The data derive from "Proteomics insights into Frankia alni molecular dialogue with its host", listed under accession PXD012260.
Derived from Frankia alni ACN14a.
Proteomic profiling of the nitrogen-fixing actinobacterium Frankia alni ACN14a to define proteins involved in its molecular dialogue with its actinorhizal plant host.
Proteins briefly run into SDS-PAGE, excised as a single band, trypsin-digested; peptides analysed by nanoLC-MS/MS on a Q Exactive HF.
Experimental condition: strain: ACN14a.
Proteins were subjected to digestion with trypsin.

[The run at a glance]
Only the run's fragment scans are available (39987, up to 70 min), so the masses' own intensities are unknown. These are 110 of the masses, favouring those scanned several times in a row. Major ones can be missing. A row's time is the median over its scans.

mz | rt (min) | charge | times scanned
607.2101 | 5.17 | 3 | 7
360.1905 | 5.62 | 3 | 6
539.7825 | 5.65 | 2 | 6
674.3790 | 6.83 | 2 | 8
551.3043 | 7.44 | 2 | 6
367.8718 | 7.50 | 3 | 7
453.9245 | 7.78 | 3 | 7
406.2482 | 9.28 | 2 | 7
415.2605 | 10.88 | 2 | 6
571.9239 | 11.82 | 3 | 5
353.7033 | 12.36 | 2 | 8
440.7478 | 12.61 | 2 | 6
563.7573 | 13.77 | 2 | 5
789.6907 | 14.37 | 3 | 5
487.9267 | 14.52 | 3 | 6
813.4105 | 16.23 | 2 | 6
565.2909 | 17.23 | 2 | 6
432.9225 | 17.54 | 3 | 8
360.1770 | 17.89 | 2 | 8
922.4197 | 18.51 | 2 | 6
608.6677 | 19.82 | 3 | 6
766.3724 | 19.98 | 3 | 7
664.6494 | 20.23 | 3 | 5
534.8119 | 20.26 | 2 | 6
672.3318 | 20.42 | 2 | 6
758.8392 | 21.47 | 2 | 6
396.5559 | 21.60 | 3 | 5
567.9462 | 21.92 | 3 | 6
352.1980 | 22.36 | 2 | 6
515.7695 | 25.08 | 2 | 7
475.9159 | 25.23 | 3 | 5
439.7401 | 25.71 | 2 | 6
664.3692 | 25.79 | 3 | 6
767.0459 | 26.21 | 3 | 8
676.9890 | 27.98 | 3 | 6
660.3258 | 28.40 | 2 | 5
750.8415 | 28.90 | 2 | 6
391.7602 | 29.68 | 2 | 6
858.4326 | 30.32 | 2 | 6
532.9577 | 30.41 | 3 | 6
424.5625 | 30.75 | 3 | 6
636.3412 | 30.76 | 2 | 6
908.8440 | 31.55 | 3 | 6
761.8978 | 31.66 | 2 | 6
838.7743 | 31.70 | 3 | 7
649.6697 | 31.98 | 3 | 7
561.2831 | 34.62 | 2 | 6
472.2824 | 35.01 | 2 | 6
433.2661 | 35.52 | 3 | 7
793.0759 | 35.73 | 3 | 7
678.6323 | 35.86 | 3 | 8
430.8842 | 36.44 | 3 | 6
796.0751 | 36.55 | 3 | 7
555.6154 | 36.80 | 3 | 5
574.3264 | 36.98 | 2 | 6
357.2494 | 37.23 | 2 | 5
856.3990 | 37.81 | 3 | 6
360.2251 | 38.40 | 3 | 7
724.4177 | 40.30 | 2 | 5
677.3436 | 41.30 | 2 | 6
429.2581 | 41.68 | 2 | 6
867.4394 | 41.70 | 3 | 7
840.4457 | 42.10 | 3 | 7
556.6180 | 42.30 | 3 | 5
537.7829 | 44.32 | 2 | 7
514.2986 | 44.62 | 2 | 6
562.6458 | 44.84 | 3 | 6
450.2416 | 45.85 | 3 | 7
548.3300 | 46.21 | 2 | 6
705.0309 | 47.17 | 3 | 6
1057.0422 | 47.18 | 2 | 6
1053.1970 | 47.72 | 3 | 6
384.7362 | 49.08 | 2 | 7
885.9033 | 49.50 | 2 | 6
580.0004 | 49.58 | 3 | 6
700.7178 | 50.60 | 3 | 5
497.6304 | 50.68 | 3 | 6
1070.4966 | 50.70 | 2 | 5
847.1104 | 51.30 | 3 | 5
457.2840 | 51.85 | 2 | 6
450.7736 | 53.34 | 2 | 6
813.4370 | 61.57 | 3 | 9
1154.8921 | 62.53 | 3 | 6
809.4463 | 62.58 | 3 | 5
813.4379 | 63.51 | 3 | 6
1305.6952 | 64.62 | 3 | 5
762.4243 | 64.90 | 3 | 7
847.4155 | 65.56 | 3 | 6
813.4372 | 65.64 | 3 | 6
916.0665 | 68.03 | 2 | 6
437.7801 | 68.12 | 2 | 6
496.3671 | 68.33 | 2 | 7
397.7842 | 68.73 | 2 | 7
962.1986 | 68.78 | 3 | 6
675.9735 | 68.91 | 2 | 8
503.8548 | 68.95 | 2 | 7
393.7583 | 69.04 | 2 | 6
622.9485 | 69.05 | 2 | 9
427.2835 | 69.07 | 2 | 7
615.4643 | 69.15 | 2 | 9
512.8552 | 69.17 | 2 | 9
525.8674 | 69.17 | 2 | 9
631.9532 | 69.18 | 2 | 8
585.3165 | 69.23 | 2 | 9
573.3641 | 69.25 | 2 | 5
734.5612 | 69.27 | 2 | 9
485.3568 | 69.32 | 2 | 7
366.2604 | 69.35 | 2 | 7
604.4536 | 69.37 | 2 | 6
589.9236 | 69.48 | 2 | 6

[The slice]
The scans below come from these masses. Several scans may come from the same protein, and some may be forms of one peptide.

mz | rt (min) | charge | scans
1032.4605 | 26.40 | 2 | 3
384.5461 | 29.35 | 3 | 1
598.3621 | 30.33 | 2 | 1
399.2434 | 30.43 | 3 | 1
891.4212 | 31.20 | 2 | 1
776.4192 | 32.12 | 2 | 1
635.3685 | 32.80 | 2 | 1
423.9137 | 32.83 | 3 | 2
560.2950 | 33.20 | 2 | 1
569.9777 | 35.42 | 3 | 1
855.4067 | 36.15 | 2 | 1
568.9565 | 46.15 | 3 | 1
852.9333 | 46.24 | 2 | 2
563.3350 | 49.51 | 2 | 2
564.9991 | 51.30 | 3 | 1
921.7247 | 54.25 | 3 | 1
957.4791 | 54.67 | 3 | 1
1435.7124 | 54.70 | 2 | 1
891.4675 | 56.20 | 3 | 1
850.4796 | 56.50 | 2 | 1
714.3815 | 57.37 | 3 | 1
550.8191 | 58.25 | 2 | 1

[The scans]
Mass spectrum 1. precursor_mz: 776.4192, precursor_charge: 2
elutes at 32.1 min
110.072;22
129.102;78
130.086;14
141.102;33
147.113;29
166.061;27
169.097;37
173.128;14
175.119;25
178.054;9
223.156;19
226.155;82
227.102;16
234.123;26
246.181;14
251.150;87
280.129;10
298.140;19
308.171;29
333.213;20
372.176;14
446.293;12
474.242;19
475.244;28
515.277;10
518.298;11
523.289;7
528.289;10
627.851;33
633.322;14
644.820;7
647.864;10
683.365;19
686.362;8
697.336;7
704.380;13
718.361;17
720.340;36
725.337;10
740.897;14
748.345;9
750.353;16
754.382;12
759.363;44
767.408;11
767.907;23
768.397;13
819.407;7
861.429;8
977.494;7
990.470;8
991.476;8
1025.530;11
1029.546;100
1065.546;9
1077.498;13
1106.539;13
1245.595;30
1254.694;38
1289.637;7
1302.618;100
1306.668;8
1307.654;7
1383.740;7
Ranking:
  APEPKPIDEELSVK	99%
Peak identities: 129.10 -> y1-H2O, 130.09 -> y1-NH3, 141.10 -> a2, 147.11 -> y1, 169.10 -> b2, 246.18 -> y2, 280.13 -> b3-H2O, 298.14 -> b3, 333.21 -> y3, 372.18 -> internal EEL, 446.29 -> y4, 515.28 -> y9²⁺, 523.29 -> b5, 627.85 -> y11²⁺, 644.82 -> b12-H2O²⁺, 683.37 -> y12-H2O²⁺, 697.34 -> internal PIDEEL, 704.38 -> y6, 740.90 -> y13²⁺, 767.41 -> precursor-H2O²⁺, 767.91 -> precursor-NH3²⁺, 819.41 -> y7, 977.49 -> b9, 1029.55 -> y9, 1106.54 -> b10, 1254.69 -> y11, 1289.64 -> b12-NH3, 1306.67 -> b12, 1383.74 -> y12

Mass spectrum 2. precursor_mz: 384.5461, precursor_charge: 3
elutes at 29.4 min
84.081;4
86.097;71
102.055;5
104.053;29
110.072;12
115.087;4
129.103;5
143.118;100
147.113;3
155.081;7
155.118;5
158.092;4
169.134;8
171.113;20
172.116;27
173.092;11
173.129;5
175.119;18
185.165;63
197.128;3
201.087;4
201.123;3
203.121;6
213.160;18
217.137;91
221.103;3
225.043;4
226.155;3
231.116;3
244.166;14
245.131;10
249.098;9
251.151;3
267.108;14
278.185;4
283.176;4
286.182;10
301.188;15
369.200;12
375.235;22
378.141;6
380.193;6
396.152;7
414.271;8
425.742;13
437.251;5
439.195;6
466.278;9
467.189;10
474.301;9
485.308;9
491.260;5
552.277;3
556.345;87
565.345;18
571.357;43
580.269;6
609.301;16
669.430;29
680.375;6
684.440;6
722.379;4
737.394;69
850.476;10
Ranking:
  AVMIGDVYRK	99%
Peak identities: 84.08 -> imm K-NH3, 86.10 -> imm L/I, 104.05 -> imm M, 129.10 -> y1-H2O, 143.12 -> a2, 147.11 -> y1, 171.11 -> b2, 283.18 -> y4²⁺, 369.20 -> y6²⁺, 425.74 -> y7²⁺, 466.28 -> y3, 491.26 -> y8²⁺, 565.35 -> y4, 680.38 -> y5, 737.39 -> y6, 850.48 -> y7
Likely also present: VLAALGPK (2+), giving 213.16 -> b2, 244.17 -> y2, 301.19 -> y3, 414.27 -> y4, 485.31 -> y5, 556.35 -> y6, 669.43 -> y7

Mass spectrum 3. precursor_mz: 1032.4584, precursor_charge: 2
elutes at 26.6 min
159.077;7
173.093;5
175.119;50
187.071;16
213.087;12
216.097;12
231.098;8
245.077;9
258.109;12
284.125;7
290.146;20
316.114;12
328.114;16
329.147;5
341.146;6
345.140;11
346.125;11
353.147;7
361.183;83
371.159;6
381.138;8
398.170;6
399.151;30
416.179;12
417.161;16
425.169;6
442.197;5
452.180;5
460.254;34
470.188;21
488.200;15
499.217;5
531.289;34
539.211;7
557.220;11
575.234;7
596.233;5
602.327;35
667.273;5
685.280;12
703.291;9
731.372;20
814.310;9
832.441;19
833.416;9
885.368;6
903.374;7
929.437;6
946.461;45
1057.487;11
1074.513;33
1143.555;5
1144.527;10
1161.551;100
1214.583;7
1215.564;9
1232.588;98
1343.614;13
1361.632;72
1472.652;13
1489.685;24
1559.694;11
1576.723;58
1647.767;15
Ranking: unidentified

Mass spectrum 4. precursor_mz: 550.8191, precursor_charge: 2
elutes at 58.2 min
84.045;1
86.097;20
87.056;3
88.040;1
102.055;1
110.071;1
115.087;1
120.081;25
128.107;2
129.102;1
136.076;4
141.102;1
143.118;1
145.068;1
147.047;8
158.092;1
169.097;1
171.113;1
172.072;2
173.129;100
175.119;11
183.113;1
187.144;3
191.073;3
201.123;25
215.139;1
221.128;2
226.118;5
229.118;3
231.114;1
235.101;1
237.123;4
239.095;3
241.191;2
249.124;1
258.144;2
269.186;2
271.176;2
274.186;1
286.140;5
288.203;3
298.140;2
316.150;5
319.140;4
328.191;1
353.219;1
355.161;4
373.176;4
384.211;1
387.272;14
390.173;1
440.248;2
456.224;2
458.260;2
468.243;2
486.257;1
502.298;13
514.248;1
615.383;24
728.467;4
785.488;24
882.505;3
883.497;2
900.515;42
Ranking:
  SLDGLLDVLR	99%
Peak identities: 86.10 -> imm L/I, 88.04 -> imm D, 143.12 -> internal GL-CO, 158.09 -> y1-NH3, 171.11 -> internal GL, 173.13 -> a2, 175.12 -> y1, 183.11 -> b2-H2O, 201.12 -> b2, 229.12 -> internal LD, 271.18 -> y2-NH3, 286.14 -> internal LDG, 288.20 -> y2, 298.14 -> b3-H2O, 316.15 -> b3, 355.16 -> b4-H2O, 373.18 -> b4, 387.27 -> y3, 458.26 -> a5, 468.24 -> b5-H2O, 486.26 -> b5, 502.30 -> y4, 615.38 -> y5, 728.47 -> y6, 785.49 -> y7, 882.51 -> y8-H2O, 883.50 -> y8-NH3, 900.52 -> y8

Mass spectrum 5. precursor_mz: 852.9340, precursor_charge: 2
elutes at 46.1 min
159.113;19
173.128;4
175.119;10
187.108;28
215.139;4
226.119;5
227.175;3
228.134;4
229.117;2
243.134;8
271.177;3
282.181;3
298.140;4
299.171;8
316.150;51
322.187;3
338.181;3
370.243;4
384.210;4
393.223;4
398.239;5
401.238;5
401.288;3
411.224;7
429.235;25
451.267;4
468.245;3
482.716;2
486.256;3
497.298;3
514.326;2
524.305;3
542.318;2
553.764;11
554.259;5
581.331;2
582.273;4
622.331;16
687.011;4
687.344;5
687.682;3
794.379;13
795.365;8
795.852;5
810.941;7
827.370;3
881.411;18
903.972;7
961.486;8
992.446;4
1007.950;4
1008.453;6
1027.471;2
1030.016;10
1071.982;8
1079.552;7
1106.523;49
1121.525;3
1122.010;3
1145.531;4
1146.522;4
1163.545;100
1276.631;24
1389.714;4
Ranking:
  SVELLGPQSGDTQAFR	99%
Peak identities: 159.11 -> a2, 175.12 -> y1, 187.11 -> b2, 215.14 -> internal EL-CO, 226.12 -> internal PQ, 227.18 -> internal LL, 229.12 -> internal VE, 243.13 -> internal EL, 298.14 -> b3-H2O, 316.15 -> b3, 322.19 -> y2, 393.22 -> y3, 401.24 -> a4, 411.22 -> b4-H2O, 429.24 -> b4, 514.33 -> a5, 524.31 -> b5-H2O, 542.32 -> b5, 553.76 -> y10²⁺, 581.33 -> b6-H2O, 582.27 -> y11²⁺, 622.33 -> y5, 794.38 -> y7, 881.41 -> y8, 992.45 -> y9-NH3, 1106.52 -> y10, 1145.53 -> y11-H2O, 1146.52 -> y11-NH3, 1163.55 -> y11, 1276.63 -> y12, 1389.71 -> y13

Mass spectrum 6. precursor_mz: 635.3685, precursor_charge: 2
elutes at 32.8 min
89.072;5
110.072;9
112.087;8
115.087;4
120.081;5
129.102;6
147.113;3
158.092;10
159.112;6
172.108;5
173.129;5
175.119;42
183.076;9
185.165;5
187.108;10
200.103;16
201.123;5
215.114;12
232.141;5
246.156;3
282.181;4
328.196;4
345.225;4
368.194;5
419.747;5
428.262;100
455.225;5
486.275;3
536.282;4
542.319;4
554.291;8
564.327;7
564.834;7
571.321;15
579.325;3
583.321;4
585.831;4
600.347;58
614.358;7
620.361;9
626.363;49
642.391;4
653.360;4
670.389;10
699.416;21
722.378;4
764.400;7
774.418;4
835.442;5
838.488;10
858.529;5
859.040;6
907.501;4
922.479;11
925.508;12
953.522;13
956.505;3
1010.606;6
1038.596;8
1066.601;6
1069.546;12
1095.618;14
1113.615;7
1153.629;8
Ranking:
  VSLDRVPASIGR	99%
Peak identities: 112.09 -> imm R-NH3, 158.09 -> y1-NH3, 159.11 -> a2, 173.13 -> internal SL-CO, 175.12 -> y1, 187.11 -> b2, 201.12 -> internal SL, 215.11 -> y2-NH3, 232.14 -> y2, 282.18 -> b3-H2O, 328.20 -> y3-NH3, 345.23 -> y3, 419.75 -> b8²⁺, 428.26 -> y8²⁺, 542.32 -> y10²⁺, 554.29 -> b5-NH3, 571.32 -> b5, 583.32 -> y6-NH3, 585.83 -> y11²⁺, 600.35 -> y6, 626.36 -> precursor-H2O²⁺, 642.39 -> a6, 653.36 -> b6-NH3, 670.39 -> b6, 699.42 -> y7, 907.50 -> b9-H2O, 925.51 -> b9, 953.52 -> y9-NH3, 1010.61 -> a10, 1038.60 -> b10, 1066.60 -> y10-NH3, 1095.62 -> b11, 1153.63 -> y11-NH3
Likely also present: AQFSAGQYVAAR (2+), giving 200.10 -> b2, 246.16 -> y2, 579.33 -> y5, 835.44 -> y8, 922.48 -> y9, 1069.55 -> y10

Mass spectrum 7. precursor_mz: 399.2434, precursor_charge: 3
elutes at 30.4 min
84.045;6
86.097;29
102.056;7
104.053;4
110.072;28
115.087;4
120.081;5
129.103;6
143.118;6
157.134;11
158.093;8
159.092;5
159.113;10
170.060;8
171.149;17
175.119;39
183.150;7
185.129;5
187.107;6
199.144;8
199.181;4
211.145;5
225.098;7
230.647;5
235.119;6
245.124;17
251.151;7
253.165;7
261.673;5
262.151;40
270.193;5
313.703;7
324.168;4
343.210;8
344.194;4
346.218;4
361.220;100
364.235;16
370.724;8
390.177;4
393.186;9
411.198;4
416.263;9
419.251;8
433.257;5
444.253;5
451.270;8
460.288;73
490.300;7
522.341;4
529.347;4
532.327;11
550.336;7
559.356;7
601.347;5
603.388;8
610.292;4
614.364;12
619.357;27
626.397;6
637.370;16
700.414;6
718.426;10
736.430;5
Ranking:
  LLHSVSVVVSR	99%
Peak identities: 86.10 -> imm L/I, 110.07 -> imm H, 158.09 -> y1-NH3, 159.11 -> internal SV-CO, 171.15 -> internal VV-CO, 175.12 -> y1, 187.11 -> internal SV, 199.14 -> internal VV, 199.18 -> a2, 225.10 -> internal HS, 230.65 -> y4²⁺, 245.12 -> y2-NH3, 251.15 -> internal LH, 262.15 -> y2, 324.17 -> internal HSV, 343.21 -> y3-H2O, 344.19 -> y3-NH3, 361.22 -> y3, 364.24 -> b3, 411.20 -> internal HSVS, 433.26 -> b4-H2O, 451.27 -> b4, 460.29 -> y4, 522.34 -> a5, 532.33 -> b5-H2O, 550.34 -> b5, 559.36 -> y5, 619.36 -> b6-H2O, 637.37 -> b6, 718.43 -> b7-H2O, 736.43 -> b7

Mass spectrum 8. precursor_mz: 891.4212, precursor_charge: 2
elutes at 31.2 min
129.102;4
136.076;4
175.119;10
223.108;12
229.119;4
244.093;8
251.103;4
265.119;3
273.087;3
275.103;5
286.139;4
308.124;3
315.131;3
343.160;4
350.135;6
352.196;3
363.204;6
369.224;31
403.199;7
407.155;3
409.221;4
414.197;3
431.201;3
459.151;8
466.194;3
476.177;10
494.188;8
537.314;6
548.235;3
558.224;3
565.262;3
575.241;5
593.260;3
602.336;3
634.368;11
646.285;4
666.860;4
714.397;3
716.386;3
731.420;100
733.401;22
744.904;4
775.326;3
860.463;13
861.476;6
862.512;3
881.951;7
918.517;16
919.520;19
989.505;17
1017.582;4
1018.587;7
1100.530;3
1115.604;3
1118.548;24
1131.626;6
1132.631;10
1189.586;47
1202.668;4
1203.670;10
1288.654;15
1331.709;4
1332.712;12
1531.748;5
Ranking:
  SYGGEVAEEEPPPAPPR	99%
Peak identities: 136.08 -> imm Y, 175.12 -> y1, 223.11 -> a2, 229.12 -> internal EV, 244.09 -> internal GGE, 251.10 -> b2, 286.14 -> internal GEV, 308.12 -> b3, 343.16 -> internal GGEV, 352.20 -> y3-NH3, 363.20 -> internal PPPA, 369.22 -> y3, 407.16 -> internal YGGE, 466.19 -> a5, 476.18 -> b5-H2O, 494.19 -> b5, 537.31 -> y5, 565.26 -> a6, 575.24 -> b6-H2O, 593.26 -> b6, 634.37 -> y6, 646.29 -> b7-H2O, 714.40 -> y7-NH3, 731.42 -> y7, 775.33 -> b8-H2O, 860.46 -> y8, 989.51 -> y9, 1100.53 -> y10-H2O, 1118.55 -> y10, 1189.59 -> y11, 1288.65 -> y12, 1531.75 -> y15

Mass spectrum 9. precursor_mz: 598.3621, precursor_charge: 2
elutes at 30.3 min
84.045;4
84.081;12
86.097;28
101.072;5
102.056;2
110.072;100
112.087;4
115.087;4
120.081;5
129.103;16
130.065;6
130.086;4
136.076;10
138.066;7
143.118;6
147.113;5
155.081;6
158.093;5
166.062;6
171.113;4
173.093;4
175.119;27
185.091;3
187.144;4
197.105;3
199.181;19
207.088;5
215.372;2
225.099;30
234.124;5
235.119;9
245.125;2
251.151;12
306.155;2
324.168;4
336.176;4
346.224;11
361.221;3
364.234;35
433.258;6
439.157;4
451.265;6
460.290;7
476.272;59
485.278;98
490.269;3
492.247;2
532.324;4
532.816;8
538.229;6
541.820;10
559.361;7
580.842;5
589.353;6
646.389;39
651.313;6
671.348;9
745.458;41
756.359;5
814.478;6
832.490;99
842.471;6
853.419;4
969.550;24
Same neutral mass as scan 7, at another charge and at about the same time. The peaks in common include scan 7's b3, b4, y1, y3, y4 and y5.
Ranking:
  LLHSVSVVVSR	99%
Peak identities: 86.10 -> imm L/I, 110.07 -> imm H, 112.09 -> imm R-NH3, 158.09 -> y1-NH3, 175.12 -> y1, 197.11 -> internal HS-CO, 199.18 -> a2, 207.09 -> internal HS-H2O, 225.10 -> internal HS, 245.13 -> y2-NH3, 251.15 -> internal LH, 306.16 -> internal HSV-H2O, 324.17 -> internal HSV, 346.22 -> b3-H2O, 361.22 -> y3, 364.23 -> b3, 433.26 -> b4-H2O, 451.27 -> b4, 460.29 -> y4, 476.27 -> y9-H2O²⁺, 485.28 -> y9²⁺, 532.32 -> b5-H2O, 532.82 -> y10-H2O²⁺, 541.82 -> y10²⁺, 559.36 -> y5, 589.35 -> precursor-H2O²⁺, 646.39 -> y6, 745.46 -> y7, 814.48 -> y8-H2O, 832.49 -> y8, 969.55 -> y9

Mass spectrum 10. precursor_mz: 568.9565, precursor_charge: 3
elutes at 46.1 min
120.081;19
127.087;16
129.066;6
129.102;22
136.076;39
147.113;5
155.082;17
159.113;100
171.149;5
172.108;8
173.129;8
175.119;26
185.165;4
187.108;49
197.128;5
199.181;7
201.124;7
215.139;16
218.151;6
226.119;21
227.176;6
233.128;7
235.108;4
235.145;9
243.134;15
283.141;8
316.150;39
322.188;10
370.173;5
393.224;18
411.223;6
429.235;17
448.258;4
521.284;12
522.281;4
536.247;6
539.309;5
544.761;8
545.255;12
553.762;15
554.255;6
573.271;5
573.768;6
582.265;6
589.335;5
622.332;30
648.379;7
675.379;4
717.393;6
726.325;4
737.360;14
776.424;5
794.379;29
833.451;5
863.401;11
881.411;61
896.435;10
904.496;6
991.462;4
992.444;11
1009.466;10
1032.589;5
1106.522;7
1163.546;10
The same neutral mass as scan 5, in a different charge state and at about the same time. The peaks in common include that scan's y2, y3, y5, y7, y8, y10, y10²⁺ and y11.
Ranking:
  SVELLGPQSGDTQAFR	99%
Peak identities: 120.08 -> imm F, 127.09 -> internal GP-CO, 155.08 -> internal GP, 159.11 -> a2, 175.12 -> y1, 187.11 -> b2, 199.18 -> internal LL-CO, 215.14 -> internal EL-CO, 226.12 -> internal PQ, 227.18 -> internal LL, 243.13 -> internal EL, 283.14 -> internal GPQ, 316.15 -> b3, 322.19 -> y2, 370.17 -> internal GPQS, 393.22 -> y3, 411.22 -> b4-H2O, 429.24 -> b4, 521.28 -> y4, 544.76 -> y10-H2O²⁺, 545.26 -> y10-NH3²⁺, 553.76 -> y10²⁺, 573.27 -> y11-H2O²⁺, 573.77 -> y11-NH3²⁺, 622.33 -> y5, 737.36 -> y6, 794.38 -> y7, 863.40 -> y8-H2O, 881.41 -> y8, 991.46 -> y9-H2O, 992.44 -> y9-NH3, 1009.47 -> y9, 1106.52 -> y10, 1163.55 -> y11

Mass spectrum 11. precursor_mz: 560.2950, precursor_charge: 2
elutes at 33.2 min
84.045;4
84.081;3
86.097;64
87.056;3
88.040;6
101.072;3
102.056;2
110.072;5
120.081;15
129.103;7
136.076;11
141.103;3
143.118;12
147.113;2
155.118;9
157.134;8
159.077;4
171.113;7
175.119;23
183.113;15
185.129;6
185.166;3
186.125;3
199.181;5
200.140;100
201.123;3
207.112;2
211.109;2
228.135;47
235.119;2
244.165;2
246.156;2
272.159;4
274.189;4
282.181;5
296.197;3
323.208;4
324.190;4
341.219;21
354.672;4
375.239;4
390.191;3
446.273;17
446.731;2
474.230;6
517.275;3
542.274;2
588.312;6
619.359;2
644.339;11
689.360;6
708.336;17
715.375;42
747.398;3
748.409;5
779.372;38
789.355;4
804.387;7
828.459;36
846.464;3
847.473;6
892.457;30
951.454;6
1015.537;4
Ranking:
  NLLAM[Oxidation]DATVR	99%
Peak identities: 86.10 -> imm L/I, 87.06 -> a1, 88.04 -> imm D, 157.13 -> internal LA-CO, 175.12 -> y1, 183.11 -> internal TV-H2O, 185.13 -> internal LA, 200.14 -> a2, 201.12 -> internal TV, 211.11 -> b2-NH3, 228.14 -> b2, 272.16 -> internal ATV, 274.19 -> y2, 323.21 -> b3-H2O, 324.19 -> b3-NH3, 341.22 -> b3, 354.67 -> y6²⁺, 375.24 -> y3, 390.19 -> y7²⁺, 446.27 -> y4, 446.73 -> y8²⁺, 644.34 -> y6-CH4SO, 708.34 -> y6, 715.38 -> y7-CH4SO, 779.37 -> y7, 828.46 -> y8-CH4SO, 892.46 -> y8
Likely also present: AVFDTAGVADR (2+), giving 171.11 -> b2, 517.28 -> y5, 588.31 -> y6, 689.36 -> y7, 804.39 -> y8, 951.45 -> y9

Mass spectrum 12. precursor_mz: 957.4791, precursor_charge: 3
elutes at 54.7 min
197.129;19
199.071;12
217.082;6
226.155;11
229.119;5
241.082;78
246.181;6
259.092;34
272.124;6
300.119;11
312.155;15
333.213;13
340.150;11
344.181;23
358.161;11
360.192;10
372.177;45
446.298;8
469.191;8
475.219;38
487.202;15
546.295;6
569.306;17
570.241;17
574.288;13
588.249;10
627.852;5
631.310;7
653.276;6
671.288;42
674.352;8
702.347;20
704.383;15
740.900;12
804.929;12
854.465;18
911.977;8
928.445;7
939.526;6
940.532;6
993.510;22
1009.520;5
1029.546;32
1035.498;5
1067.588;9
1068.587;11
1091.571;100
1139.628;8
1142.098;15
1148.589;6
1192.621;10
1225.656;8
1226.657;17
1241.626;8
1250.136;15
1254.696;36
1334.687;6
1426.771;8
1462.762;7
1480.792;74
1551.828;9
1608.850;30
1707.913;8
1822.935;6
Against scan 1, the neutral mass is about 1318.59 Da heavier. Recurring here: scan 1's y2, y3, y4, y6, y9, y11, y11²⁺ and y13²⁺.
Ranking:
  [Acetyl]-SEIDTTPVYDVGAPEPKPIDEELSVK	99%
Peak identities: 197.13 -> internal PV, 199.07 -> internal DT-H2O, 217.08 -> internal DT, 226.16 -> internal PK, 229.12 -> internal ID, 241.08 -> b2-H2O, 246.18 -> y2, 259.09 -> b2, 272.12 -> internal DVG, 333.21 -> y3, 340.15 -> internal EID-H2O, 344.18 -> a3, 358.16 -> internal EID, 360.19 -> internal PVY, 372.18 -> b3, 446.30 -> y4, 469.19 -> b4-H2O, 475.22 -> internal PVYD, 487.20 -> b4, 570.24 -> b5-H2O, 574.29 -> internal PVYDV, 588.25 -> b5, 627.85 -> y11²⁺, 631.31 -> internal PVYDVG, 671.29 -> b6-H2O, 704.38 -> y6, 740.90 -> y13²⁺, 804.93 -> y15²⁺, 854.47 -> y16²⁺, 911.98 -> y17²⁺, 993.51 -> y18²⁺, 1029.55 -> y9, 1091.57 -> y20²⁺, 1139.63 -> y10-H2O, 1142.10 -> y21²⁺, 1192.62 -> y22²⁺, 1241.63 -> y23-NH3²⁺, 1250.14 -> y23²⁺, 1254.70 -> y11, 1480.79 -> y13, 1551.83 -> y14, 1608.85 -> y15, 1707.91 -> y16, 1822.94 -> y17

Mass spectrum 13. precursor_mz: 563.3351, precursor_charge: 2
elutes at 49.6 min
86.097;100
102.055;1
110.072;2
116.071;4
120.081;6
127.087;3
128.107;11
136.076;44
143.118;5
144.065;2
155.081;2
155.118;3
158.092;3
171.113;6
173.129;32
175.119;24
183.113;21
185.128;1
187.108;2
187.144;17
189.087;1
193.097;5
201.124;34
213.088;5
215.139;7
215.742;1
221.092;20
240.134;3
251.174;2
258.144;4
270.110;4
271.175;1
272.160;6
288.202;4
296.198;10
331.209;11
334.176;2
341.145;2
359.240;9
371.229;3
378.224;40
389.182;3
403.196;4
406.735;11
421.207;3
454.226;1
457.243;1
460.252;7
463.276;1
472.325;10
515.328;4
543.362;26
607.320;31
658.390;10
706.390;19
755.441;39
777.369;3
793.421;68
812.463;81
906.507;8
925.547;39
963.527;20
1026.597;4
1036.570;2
Ranking:
  VTLGPDALALR	99%
Peak identities: 86.10 -> imm L/I, 127.09 -> internal GP-CO, 143.12 -> internal LG-CO, 155.08 -> internal GP, 158.09 -> y1-NH3, 171.11 -> internal LG, 173.13 -> a2, 175.12 -> y1, 183.11 -> b2-H2O, 185.13 -> internal AL, 187.14 -> internal TL-CO, 201.12 -> b2, 213.09 -> internal PD, 215.14 -> internal TL, 270.11 -> internal GPD, 271.18 -> y2-NH3, 272.16 -> internal TLG, 288.20 -> y2, 296.20 -> b3-H2O, 341.15 -> internal GPDA, 359.24 -> y3, 371.23 -> b4, 378.22 -> y7²⁺, 406.74 -> y8²⁺, 463.28 -> y9²⁺, 472.33 -> y4, 543.36 -> y5, 658.39 -> y6, 755.44 -> y7, 812.46 -> y8, 925.55 -> y9, 1026.60 -> y10
Likely also present: YGISVFEGVR (2+), giving 221.09 -> b2, 331.21 -> y3, 334.18 -> b3, 421.21 -> b4, 460.25 -> y4, 607.32 -> y5, 706.39 -> y6, 793.42 -> y7, 906.51 -> y8, 963.53 -> y9

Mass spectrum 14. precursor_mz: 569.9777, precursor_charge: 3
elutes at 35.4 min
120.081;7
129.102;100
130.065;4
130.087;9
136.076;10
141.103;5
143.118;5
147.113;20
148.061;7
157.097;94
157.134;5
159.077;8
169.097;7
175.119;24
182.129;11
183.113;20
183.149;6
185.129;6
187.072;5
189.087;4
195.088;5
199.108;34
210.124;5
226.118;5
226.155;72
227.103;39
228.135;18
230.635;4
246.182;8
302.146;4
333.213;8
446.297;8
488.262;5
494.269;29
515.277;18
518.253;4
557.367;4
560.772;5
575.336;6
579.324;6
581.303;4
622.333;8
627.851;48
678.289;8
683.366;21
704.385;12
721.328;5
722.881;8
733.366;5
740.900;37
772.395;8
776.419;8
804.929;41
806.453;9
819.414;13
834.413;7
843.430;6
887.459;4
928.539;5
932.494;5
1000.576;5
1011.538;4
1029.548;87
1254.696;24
Compared with scan 1, this peptide measures about 156.09 Da heavier. Recurring here: scan 1's y4, y6, y7, y9, y9²⁺, y11, y11²⁺ and y13²⁺.
Ranking:
  VGAPEPKPIDEELSVK	99%
Peak identities: 129.10 -> a2, 130.09 -> y1-NH3, 141.10 -> internal AP-CO, 147.11 -> y1, 157.10 -> b2, 169.10 -> internal AP, 199.11 -> internal PE-CO, 210.12 -> b3-H2O, 226.12 -> internal GAP, 226.16 -> internal PK, 227.10 -> internal PE, 228.14 -> b3, 246.18 -> y2, 333.21 -> y3, 446.30 -> y4, 494.27 -> y13³⁺, 515.28 -> y9²⁺, 575.34 -> y5, 579.32 -> y10²⁺, 627.85 -> y11²⁺, 683.37 -> y12-H2O²⁺, 704.39 -> y6, 740.90 -> y13²⁺, 804.93 -> y15²⁺, 819.41 -> y7, 932.49 -> y8, 1011.54 -> y9-H2O, 1029.55 -> y9, 1254.70 -> y11

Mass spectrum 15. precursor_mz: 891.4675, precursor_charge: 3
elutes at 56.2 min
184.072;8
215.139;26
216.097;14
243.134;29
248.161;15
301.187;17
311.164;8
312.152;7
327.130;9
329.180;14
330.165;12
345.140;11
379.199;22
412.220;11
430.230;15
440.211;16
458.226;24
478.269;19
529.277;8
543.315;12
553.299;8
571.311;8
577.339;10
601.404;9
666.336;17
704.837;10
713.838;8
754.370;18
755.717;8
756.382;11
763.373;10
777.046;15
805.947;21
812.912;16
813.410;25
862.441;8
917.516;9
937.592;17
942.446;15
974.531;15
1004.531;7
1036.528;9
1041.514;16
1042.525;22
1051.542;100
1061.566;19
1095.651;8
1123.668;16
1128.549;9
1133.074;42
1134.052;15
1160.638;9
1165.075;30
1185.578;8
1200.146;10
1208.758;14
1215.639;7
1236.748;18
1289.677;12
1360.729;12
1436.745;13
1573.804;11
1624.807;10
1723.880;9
Ranking:
  IESAGIPGGGLFHFEVSGPGSVVVMTK	99%
Peak identities: 215.14 -> a2, 216.10 -> internal SAG, 243.13 -> b2, 248.16 -> y2, 312.15 -> b3-H2O, 329.18 -> internal SAGI, 330.17 -> b3, 345.14 -> internal ESAG, 379.20 -> y3, 430.23 -> a5, 440.21 -> b5-H2O, 458.23 -> b5, 478.27 -> y4, 529.28 -> internal PGGGLF, 543.32 -> a6, 553.30 -> b6-H2O, 571.31 -> b6, 577.34 -> y5, 917.52 -> y9, 974.53 -> y10, 1042.53 -> y21-H2O²⁺, 1051.54 -> y21²⁺, 1061.57 -> y11, 1160.64 -> y12, 1215.64 -> y25²⁺, 1289.68 -> y13, 1436.75 -> y14, 1573.80 -> y15

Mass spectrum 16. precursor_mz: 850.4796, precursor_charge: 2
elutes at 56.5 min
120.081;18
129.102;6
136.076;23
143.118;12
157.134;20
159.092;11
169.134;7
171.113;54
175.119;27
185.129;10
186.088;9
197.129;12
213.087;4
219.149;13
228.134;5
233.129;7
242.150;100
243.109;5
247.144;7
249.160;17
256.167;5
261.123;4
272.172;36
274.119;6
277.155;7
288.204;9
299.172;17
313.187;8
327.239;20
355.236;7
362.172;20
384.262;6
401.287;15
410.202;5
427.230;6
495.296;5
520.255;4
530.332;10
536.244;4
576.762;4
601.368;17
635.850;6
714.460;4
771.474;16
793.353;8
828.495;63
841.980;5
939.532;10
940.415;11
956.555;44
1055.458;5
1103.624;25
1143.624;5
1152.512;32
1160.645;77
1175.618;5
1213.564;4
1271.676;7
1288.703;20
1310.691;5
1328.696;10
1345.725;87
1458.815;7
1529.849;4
Ranking:
  VAAIGQGFQGGLAELIR	99%
Peak identities: 120.08 -> imm F, 143.12 -> a2, 157.13 -> internal AI-CO, 171.11 -> b2, 175.12 -> y1, 185.13 -> internal AI, 186.09 -> internal GQ, 228.13 -> internal GGL, 242.15 -> b3, 243.11 -> internal GQG, 256.17 -> internal AAI, 288.20 -> y2, 299.17 -> internal IGQ, 313.19 -> internal AAIG, 327.24 -> a4, 355.24 -> b4, 384.26 -> y3-NH3, 401.29 -> y3, 530.33 -> y4, 601.37 -> y5, 635.85 -> y12-H2O²⁺, 771.47 -> y7, 828.50 -> y8, 939.53 -> y9-NH3, 956.56 -> y9, 1103.62 -> y10, 1143.62 -> y11-NH3, 1160.65 -> y11, 1271.68 -> y12-NH3, 1288.70 -> y12, 1328.70 -> y13-NH3, 1345.73 -> y13, 1458.82 -> y14, 1529.85 -> y15

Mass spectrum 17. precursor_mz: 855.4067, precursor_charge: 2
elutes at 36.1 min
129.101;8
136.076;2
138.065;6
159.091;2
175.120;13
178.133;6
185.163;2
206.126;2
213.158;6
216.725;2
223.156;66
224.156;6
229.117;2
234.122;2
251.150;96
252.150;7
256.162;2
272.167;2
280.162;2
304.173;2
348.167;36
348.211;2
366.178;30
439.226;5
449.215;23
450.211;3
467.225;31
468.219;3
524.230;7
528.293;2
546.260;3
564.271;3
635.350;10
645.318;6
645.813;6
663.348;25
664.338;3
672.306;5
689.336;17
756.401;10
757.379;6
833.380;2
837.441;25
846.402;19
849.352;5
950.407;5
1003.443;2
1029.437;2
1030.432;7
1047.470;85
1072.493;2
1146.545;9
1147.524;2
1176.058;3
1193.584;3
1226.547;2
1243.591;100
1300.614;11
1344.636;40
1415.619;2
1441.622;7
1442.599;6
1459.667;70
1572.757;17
Ranking:
  HLDTPVPTC[Carbamidomethyl]PGWSSR	99%
Peak identities: 159.09 -> imm W, 175.12 -> y1, 223.16 -> a2, 229.12 -> internal LD, 251.15 -> b2, 348.17 -> b3-H2O, 366.18 -> b3, 449.22 -> b4-H2O, 467.23 -> b4, 524.23 -> y9²⁺, 546.26 -> b5-H2O, 564.27 -> b5, 635.35 -> a6, 663.35 -> b6, 672.31 -> y6-NH3, 689.34 -> y6, 846.40 -> precursor-H2O²⁺, 950.41 -> y8, 1030.43 -> y9-NH3, 1047.47 -> y9, 1146.55 -> y10, 1226.55 -> y11-NH3, 1243.59 -> y11, 1344.64 -> y12, 1459.67 -> y13, 1572.76 -> y14

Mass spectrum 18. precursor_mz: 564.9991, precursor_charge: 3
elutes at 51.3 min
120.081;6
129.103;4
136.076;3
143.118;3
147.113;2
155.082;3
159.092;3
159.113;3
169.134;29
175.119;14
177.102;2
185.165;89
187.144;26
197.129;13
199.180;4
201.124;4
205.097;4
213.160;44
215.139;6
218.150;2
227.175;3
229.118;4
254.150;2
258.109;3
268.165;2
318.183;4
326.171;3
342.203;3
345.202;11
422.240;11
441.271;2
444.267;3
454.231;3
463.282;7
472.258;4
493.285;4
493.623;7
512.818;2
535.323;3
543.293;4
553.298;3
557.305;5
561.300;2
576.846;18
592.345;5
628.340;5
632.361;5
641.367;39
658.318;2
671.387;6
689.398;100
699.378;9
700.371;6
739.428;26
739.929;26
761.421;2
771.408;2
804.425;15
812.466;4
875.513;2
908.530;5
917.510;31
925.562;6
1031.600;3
Ranking:
  TLPVEGAVPLAEALRR at M+1	90%
Peak identities: 175.12 -> y1, 187.14 -> a2, 197.13 -> b2-H2O, 215.14 -> b2, 258.11 -> internal EGA, 268.17 -> internal AVP, 326.17 -> internal PVE, 454.23 -> internal PVEGA, 463.28 -> y8²⁺, 493.29 -> y14³⁺, 493.62 -> y14³⁺ iso1, 512.82 -> y9²⁺, 553.30 -> internal PVEGAV, 576.85 -> y11²⁺, 632.36 -> y12-H2O²⁺, 641.37 -> y12²⁺, 739.43 -> y14²⁺, 739.93 -> y14²⁺ iso1, 908.53 -> y8-NH3, 925.56 -> y8

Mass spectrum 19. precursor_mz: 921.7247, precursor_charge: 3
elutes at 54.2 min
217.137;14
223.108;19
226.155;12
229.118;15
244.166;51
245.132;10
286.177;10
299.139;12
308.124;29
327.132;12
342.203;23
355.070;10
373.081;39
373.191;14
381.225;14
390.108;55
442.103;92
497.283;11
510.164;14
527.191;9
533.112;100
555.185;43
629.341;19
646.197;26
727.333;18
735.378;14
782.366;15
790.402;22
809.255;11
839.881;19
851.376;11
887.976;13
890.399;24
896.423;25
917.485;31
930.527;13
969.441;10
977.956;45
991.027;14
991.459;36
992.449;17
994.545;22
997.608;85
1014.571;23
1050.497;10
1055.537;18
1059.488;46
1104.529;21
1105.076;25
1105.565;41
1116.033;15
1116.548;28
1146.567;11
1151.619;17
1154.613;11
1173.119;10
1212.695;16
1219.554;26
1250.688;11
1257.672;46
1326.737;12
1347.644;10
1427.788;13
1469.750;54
Ranking:
  C[Pyro-carbamidomethyl]DNC[Carbamidomethyl]LYYLDTDKDLTYC[Carbamidomethyl]WHPK	70%
  something else	30%
Peak identities: 226.16 -> y2-H2O, 244.17 -> y2, 355.07 -> b3-H2O, 373.08 -> b3, 381.23 -> y3, 390.11 -> internal DNC[Carbamidomethyl], 533.11 -> b4, 646.20 -> b5, 727.33 -> y5, 782.37 -> y12²⁺, 809.26 -> b6, 839.88 -> y13²⁺, 890.40 -> y6, 896.42 -> y14²⁺, 969.44 -> y15-NH3²⁺, 977.96 -> y15²⁺, 1059.49 -> y16²⁺, 1104.53 -> y8, 1116.03 -> y17²⁺, 1219.55 -> y9, 1347.64 -> y10

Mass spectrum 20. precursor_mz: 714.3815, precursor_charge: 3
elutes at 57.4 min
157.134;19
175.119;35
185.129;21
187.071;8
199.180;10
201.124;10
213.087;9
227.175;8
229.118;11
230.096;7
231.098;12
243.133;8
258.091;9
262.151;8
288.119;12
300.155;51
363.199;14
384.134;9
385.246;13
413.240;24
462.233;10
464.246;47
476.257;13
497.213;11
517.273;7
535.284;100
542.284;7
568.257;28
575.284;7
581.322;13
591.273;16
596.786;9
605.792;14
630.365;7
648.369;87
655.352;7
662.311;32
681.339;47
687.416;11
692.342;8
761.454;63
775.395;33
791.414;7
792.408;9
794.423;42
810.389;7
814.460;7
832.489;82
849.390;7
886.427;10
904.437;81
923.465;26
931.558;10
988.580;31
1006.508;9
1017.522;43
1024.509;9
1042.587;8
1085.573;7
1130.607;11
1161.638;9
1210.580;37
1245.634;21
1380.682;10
Ranking:
  MDHLALIETEGVALLATTSR	99%
Peak identities: 157.13 -> internal LA-CO, 175.12 -> y1, 185.13 -> internal LA, 187.07 -> internal EG, 199.18 -> internal LI-CO, 213.09 -> internal ET-H2O, 227.18 -> internal LI, 231.10 -> internal ET, 243.13 -> internal IE, 262.15 -> y2, 288.12 -> internal TEG, 363.20 -> y3, 384.13 -> b3, 462.23 -> b8²⁺, 464.25 -> y4, 497.21 -> b4, 517.27 -> y5-H2O, 535.28 -> y5, 568.26 -> b5, 596.79 -> b11-H2O²⁺, 605.79 -> b11²⁺, 648.37 -> y6, 681.34 -> b6, 761.45 -> y7, 794.42 -> b7, 832.49 -> y8, 923.47 -> b8, 931.56 -> y9, 988.58 -> y10, 1006.51 -> b9-H2O, 1024.51 -> b9, 1210.58 -> b11, 1380.68 -> b13

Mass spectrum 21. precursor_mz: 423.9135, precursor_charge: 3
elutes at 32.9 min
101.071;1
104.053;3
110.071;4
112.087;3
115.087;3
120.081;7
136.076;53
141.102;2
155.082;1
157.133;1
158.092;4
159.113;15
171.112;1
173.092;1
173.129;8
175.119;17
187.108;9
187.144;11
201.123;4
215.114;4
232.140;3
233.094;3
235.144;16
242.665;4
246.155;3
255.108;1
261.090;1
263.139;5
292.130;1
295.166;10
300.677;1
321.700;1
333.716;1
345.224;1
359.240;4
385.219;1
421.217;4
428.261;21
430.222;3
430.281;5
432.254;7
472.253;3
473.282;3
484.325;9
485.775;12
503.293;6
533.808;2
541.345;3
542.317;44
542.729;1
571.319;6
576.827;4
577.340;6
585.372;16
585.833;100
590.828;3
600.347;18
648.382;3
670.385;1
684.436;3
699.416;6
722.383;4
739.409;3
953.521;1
Same neutral mass as scan 6, at another charge and at about the same time. Recurring here: scan 6's y1, y2, y3, y6, y7, y8²⁺, y10²⁺ and y11²⁺.
Ranking:
  VSLDRVPASIGR	99%
Peak identities: 112.09 -> imm R-NH3, 158.09 -> y1-NH3, 159.11 -> a2, 171.11 -> internal IG, 173.13 -> internal SL-CO, 175.12 -> y1, 187.11 -> b2, 201.12 -> internal SL, 215.11 -> y2-NH3, 232.14 -> y2, 300.68 -> y6²⁺, 345.22 -> y3, 385.22 -> internal LDR, 428.26 -> y8²⁺, 432.25 -> y4, 472.25 -> internal SLDR, 485.78 -> y9²⁺, 503.29 -> y5, 533.81 -> y10-NH3²⁺, 542.32 -> y10²⁺, 571.32 -> b5, 576.83 -> y11-H2O²⁺, 585.83 -> y11²⁺, 600.35 -> y6, 670.39 -> b6, 699.42 -> y7, 953.52 -> y9-NH3

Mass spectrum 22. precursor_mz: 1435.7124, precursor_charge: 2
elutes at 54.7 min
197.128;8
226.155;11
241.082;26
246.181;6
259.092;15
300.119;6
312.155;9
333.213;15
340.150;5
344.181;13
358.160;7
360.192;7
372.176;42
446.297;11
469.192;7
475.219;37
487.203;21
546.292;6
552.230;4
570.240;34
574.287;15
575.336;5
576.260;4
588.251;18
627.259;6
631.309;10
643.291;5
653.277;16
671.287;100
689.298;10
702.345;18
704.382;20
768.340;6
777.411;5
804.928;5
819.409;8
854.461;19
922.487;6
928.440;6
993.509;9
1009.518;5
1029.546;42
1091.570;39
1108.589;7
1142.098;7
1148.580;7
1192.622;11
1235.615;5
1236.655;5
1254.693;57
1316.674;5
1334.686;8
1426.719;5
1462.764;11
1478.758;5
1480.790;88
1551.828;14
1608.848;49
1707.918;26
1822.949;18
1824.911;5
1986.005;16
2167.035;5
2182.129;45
Same neutral mass as scan 12, in a different charge state and at about the same time. Shared peaks include that scan's y15²⁺, y16, y16²⁺, y17, y18²⁺, y20²⁺, y21²⁺ and y22²⁺.
Ranking:
  [Acetyl]-SEIDTTPVYDVGAPEPKPIDEELSVK	99%
Peak identities: 197.13 -> internal PV, 226.16 -> internal PK, 241.08 -> b2-H2O, 246.18 -> y2, 259.09 -> b2, 333.21 -> y3, 340.15 -> internal EID-H2O, 344.18 -> a3, 358.16 -> internal EID, 360.19 -> internal PVY, 372.18 -> b3, 446.30 -> y4, 469.19 -> b4-H2O, 475.22 -> internal PVYD, 487.20 -> b4, 570.24 -> b5-H2O, 574.29 -> internal PVYDV, 575.34 -> y5, 588.25 -> b5, 631.31 -> internal PVYDVG, 671.29 -> b6-H2O, 689.30 -> b6, 704.38 -> y6, 768.34 -> b7-H2O, 804.93 -> y15²⁺, 819.41 -> y7, 854.46 -> y16²⁺, 993.51 -> y18²⁺, 1029.55 -> y9, 1091.57 -> y20²⁺, 1142.10 -> y21²⁺, 1192.62 -> y22²⁺, 1254.69 -> y11, 1426.72 -> precursor-H2O²⁺, 1480.79 -> y13, 1551.83 -> y14, 1608.85 -> y15, 1707.92 -> y16, 1822.95 -> y17, 1986.01 -> y18, 2167.04 -> b20, 2182.13 -> y20

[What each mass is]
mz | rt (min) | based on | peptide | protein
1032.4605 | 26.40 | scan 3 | unknown | -
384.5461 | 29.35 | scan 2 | AVMIGDVYRK | Tellurium resistance protein (Q0RHB2)
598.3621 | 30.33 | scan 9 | LLHSVSVVVSR | Mycothiol-dependent maleylpyruvate isomerase metal-binding domain-containing protein (Q0RCK5)
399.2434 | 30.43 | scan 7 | LLHSVSVVVSR | Mycothiol-dependent maleylpyruvate isomerase metal-binding domain-containing protein (Q0RCK5)
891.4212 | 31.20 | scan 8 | SYGGEVAEEEPPPAPPR | Tellurium resistance protein (Q0RHB2)
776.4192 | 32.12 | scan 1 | APEPKPIDEELSVK | Uncharacterized protein (Q0RDK0)
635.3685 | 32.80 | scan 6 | VSLDRVPASIGR | Tellurium resistance protein (Q0RHB2)
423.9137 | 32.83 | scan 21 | VSLDRVPASIGR | Tellurium resistance protein (Q0RHB2)
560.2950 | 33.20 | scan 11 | NLLAM[Oxidation]DATVR | Tellurium resistance protein (Q0RHB2)
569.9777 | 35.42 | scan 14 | VGAPEPKPIDEELSVK | Uncharacterized protein (Q0RDK0)
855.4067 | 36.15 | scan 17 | HLDTPVPTC[Carbamidomethyl]PGWSSR | Mycothiol-dependent maleylpyruvate isomerase metal-binding domain-containing protein (Q0RCK5)
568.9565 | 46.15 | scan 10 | SVELLGPQSGDTQAFR | Tellurium resistance protein (Q0RHB2)
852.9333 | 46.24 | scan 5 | SVELLGPQSGDTQAFR | Tellurium resistance protein (Q0RHB2)
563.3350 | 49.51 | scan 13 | VTLGPDALALR | Tellurium resistance protein (Q0RHB2)
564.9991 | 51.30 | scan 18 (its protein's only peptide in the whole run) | TLPVEGAVPLAEALRR at M+1 | Zinc metalloprotease (Q0RLU4) (rests on one peptide)
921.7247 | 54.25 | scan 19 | C[Pyro-carbamidomethyl]DNC[Carbamidomethyl]LYYLDTDKDLTYC[Carbamidomethyl]WHPK (uncertain) | Uncharacterized protein (Q0RDK0), if the peptide is right
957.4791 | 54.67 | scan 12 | [Acetyl]-SEIDTTPVYDVGAPEPKPIDEELSVK | Uncharacterized protein (Q0RDK0)
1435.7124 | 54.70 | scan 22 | [Acetyl]-SEIDTTPVYDVGAPEPKPIDEELSVK | Uncharacterized protein (Q0RDK0)
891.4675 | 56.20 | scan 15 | IESAGIPGGGLFHFEVSGPGSVVVMTK | Tellurium resistance protein (Q0RHB2)
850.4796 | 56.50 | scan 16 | VAAIGQGFQGGLAELIR | Tellurium resistance protein (Q0RHB2)
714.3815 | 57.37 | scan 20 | MDHLALIETEGVALLATTSR | Mycothiol-dependent maleylpyruvate isomerase metal-binding domain-containing protein (Q0RCK5)
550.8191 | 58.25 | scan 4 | SLDGLLDVLR | Mycothiol-dependent maleylpyruvate isomerase metal-binding domain-containing protein (Q0RCK5)

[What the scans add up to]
- Scans 1, 12, 14 and 22: 3 peptides of Uncharacterized protein (FRAAL5837, Q0RDK0). These scans cover residues 2-27 of its 87 residues. Scan 19 may belong here too.
- Scans 2, 5, 6, 8, 10, 11, 13, 15, 16 and 21: 8 peptides of Tellurium resistance protein (FRAAL4477, Q0RHB2). These scans cover residues 65-92, 137-146, 151-184, 276-286, 354-363 and 369-395 of its 463 residues.
- Scans 4, 7, 9, 17 and 20: 4 peptides of Mycothiol-dependent maleylpyruvate isomerase metal-binding domain-containing protein (FRAAL6196, Q0RCK5). These scans cover residues 1-35, 44-54 and 80-89 of its 241 residues.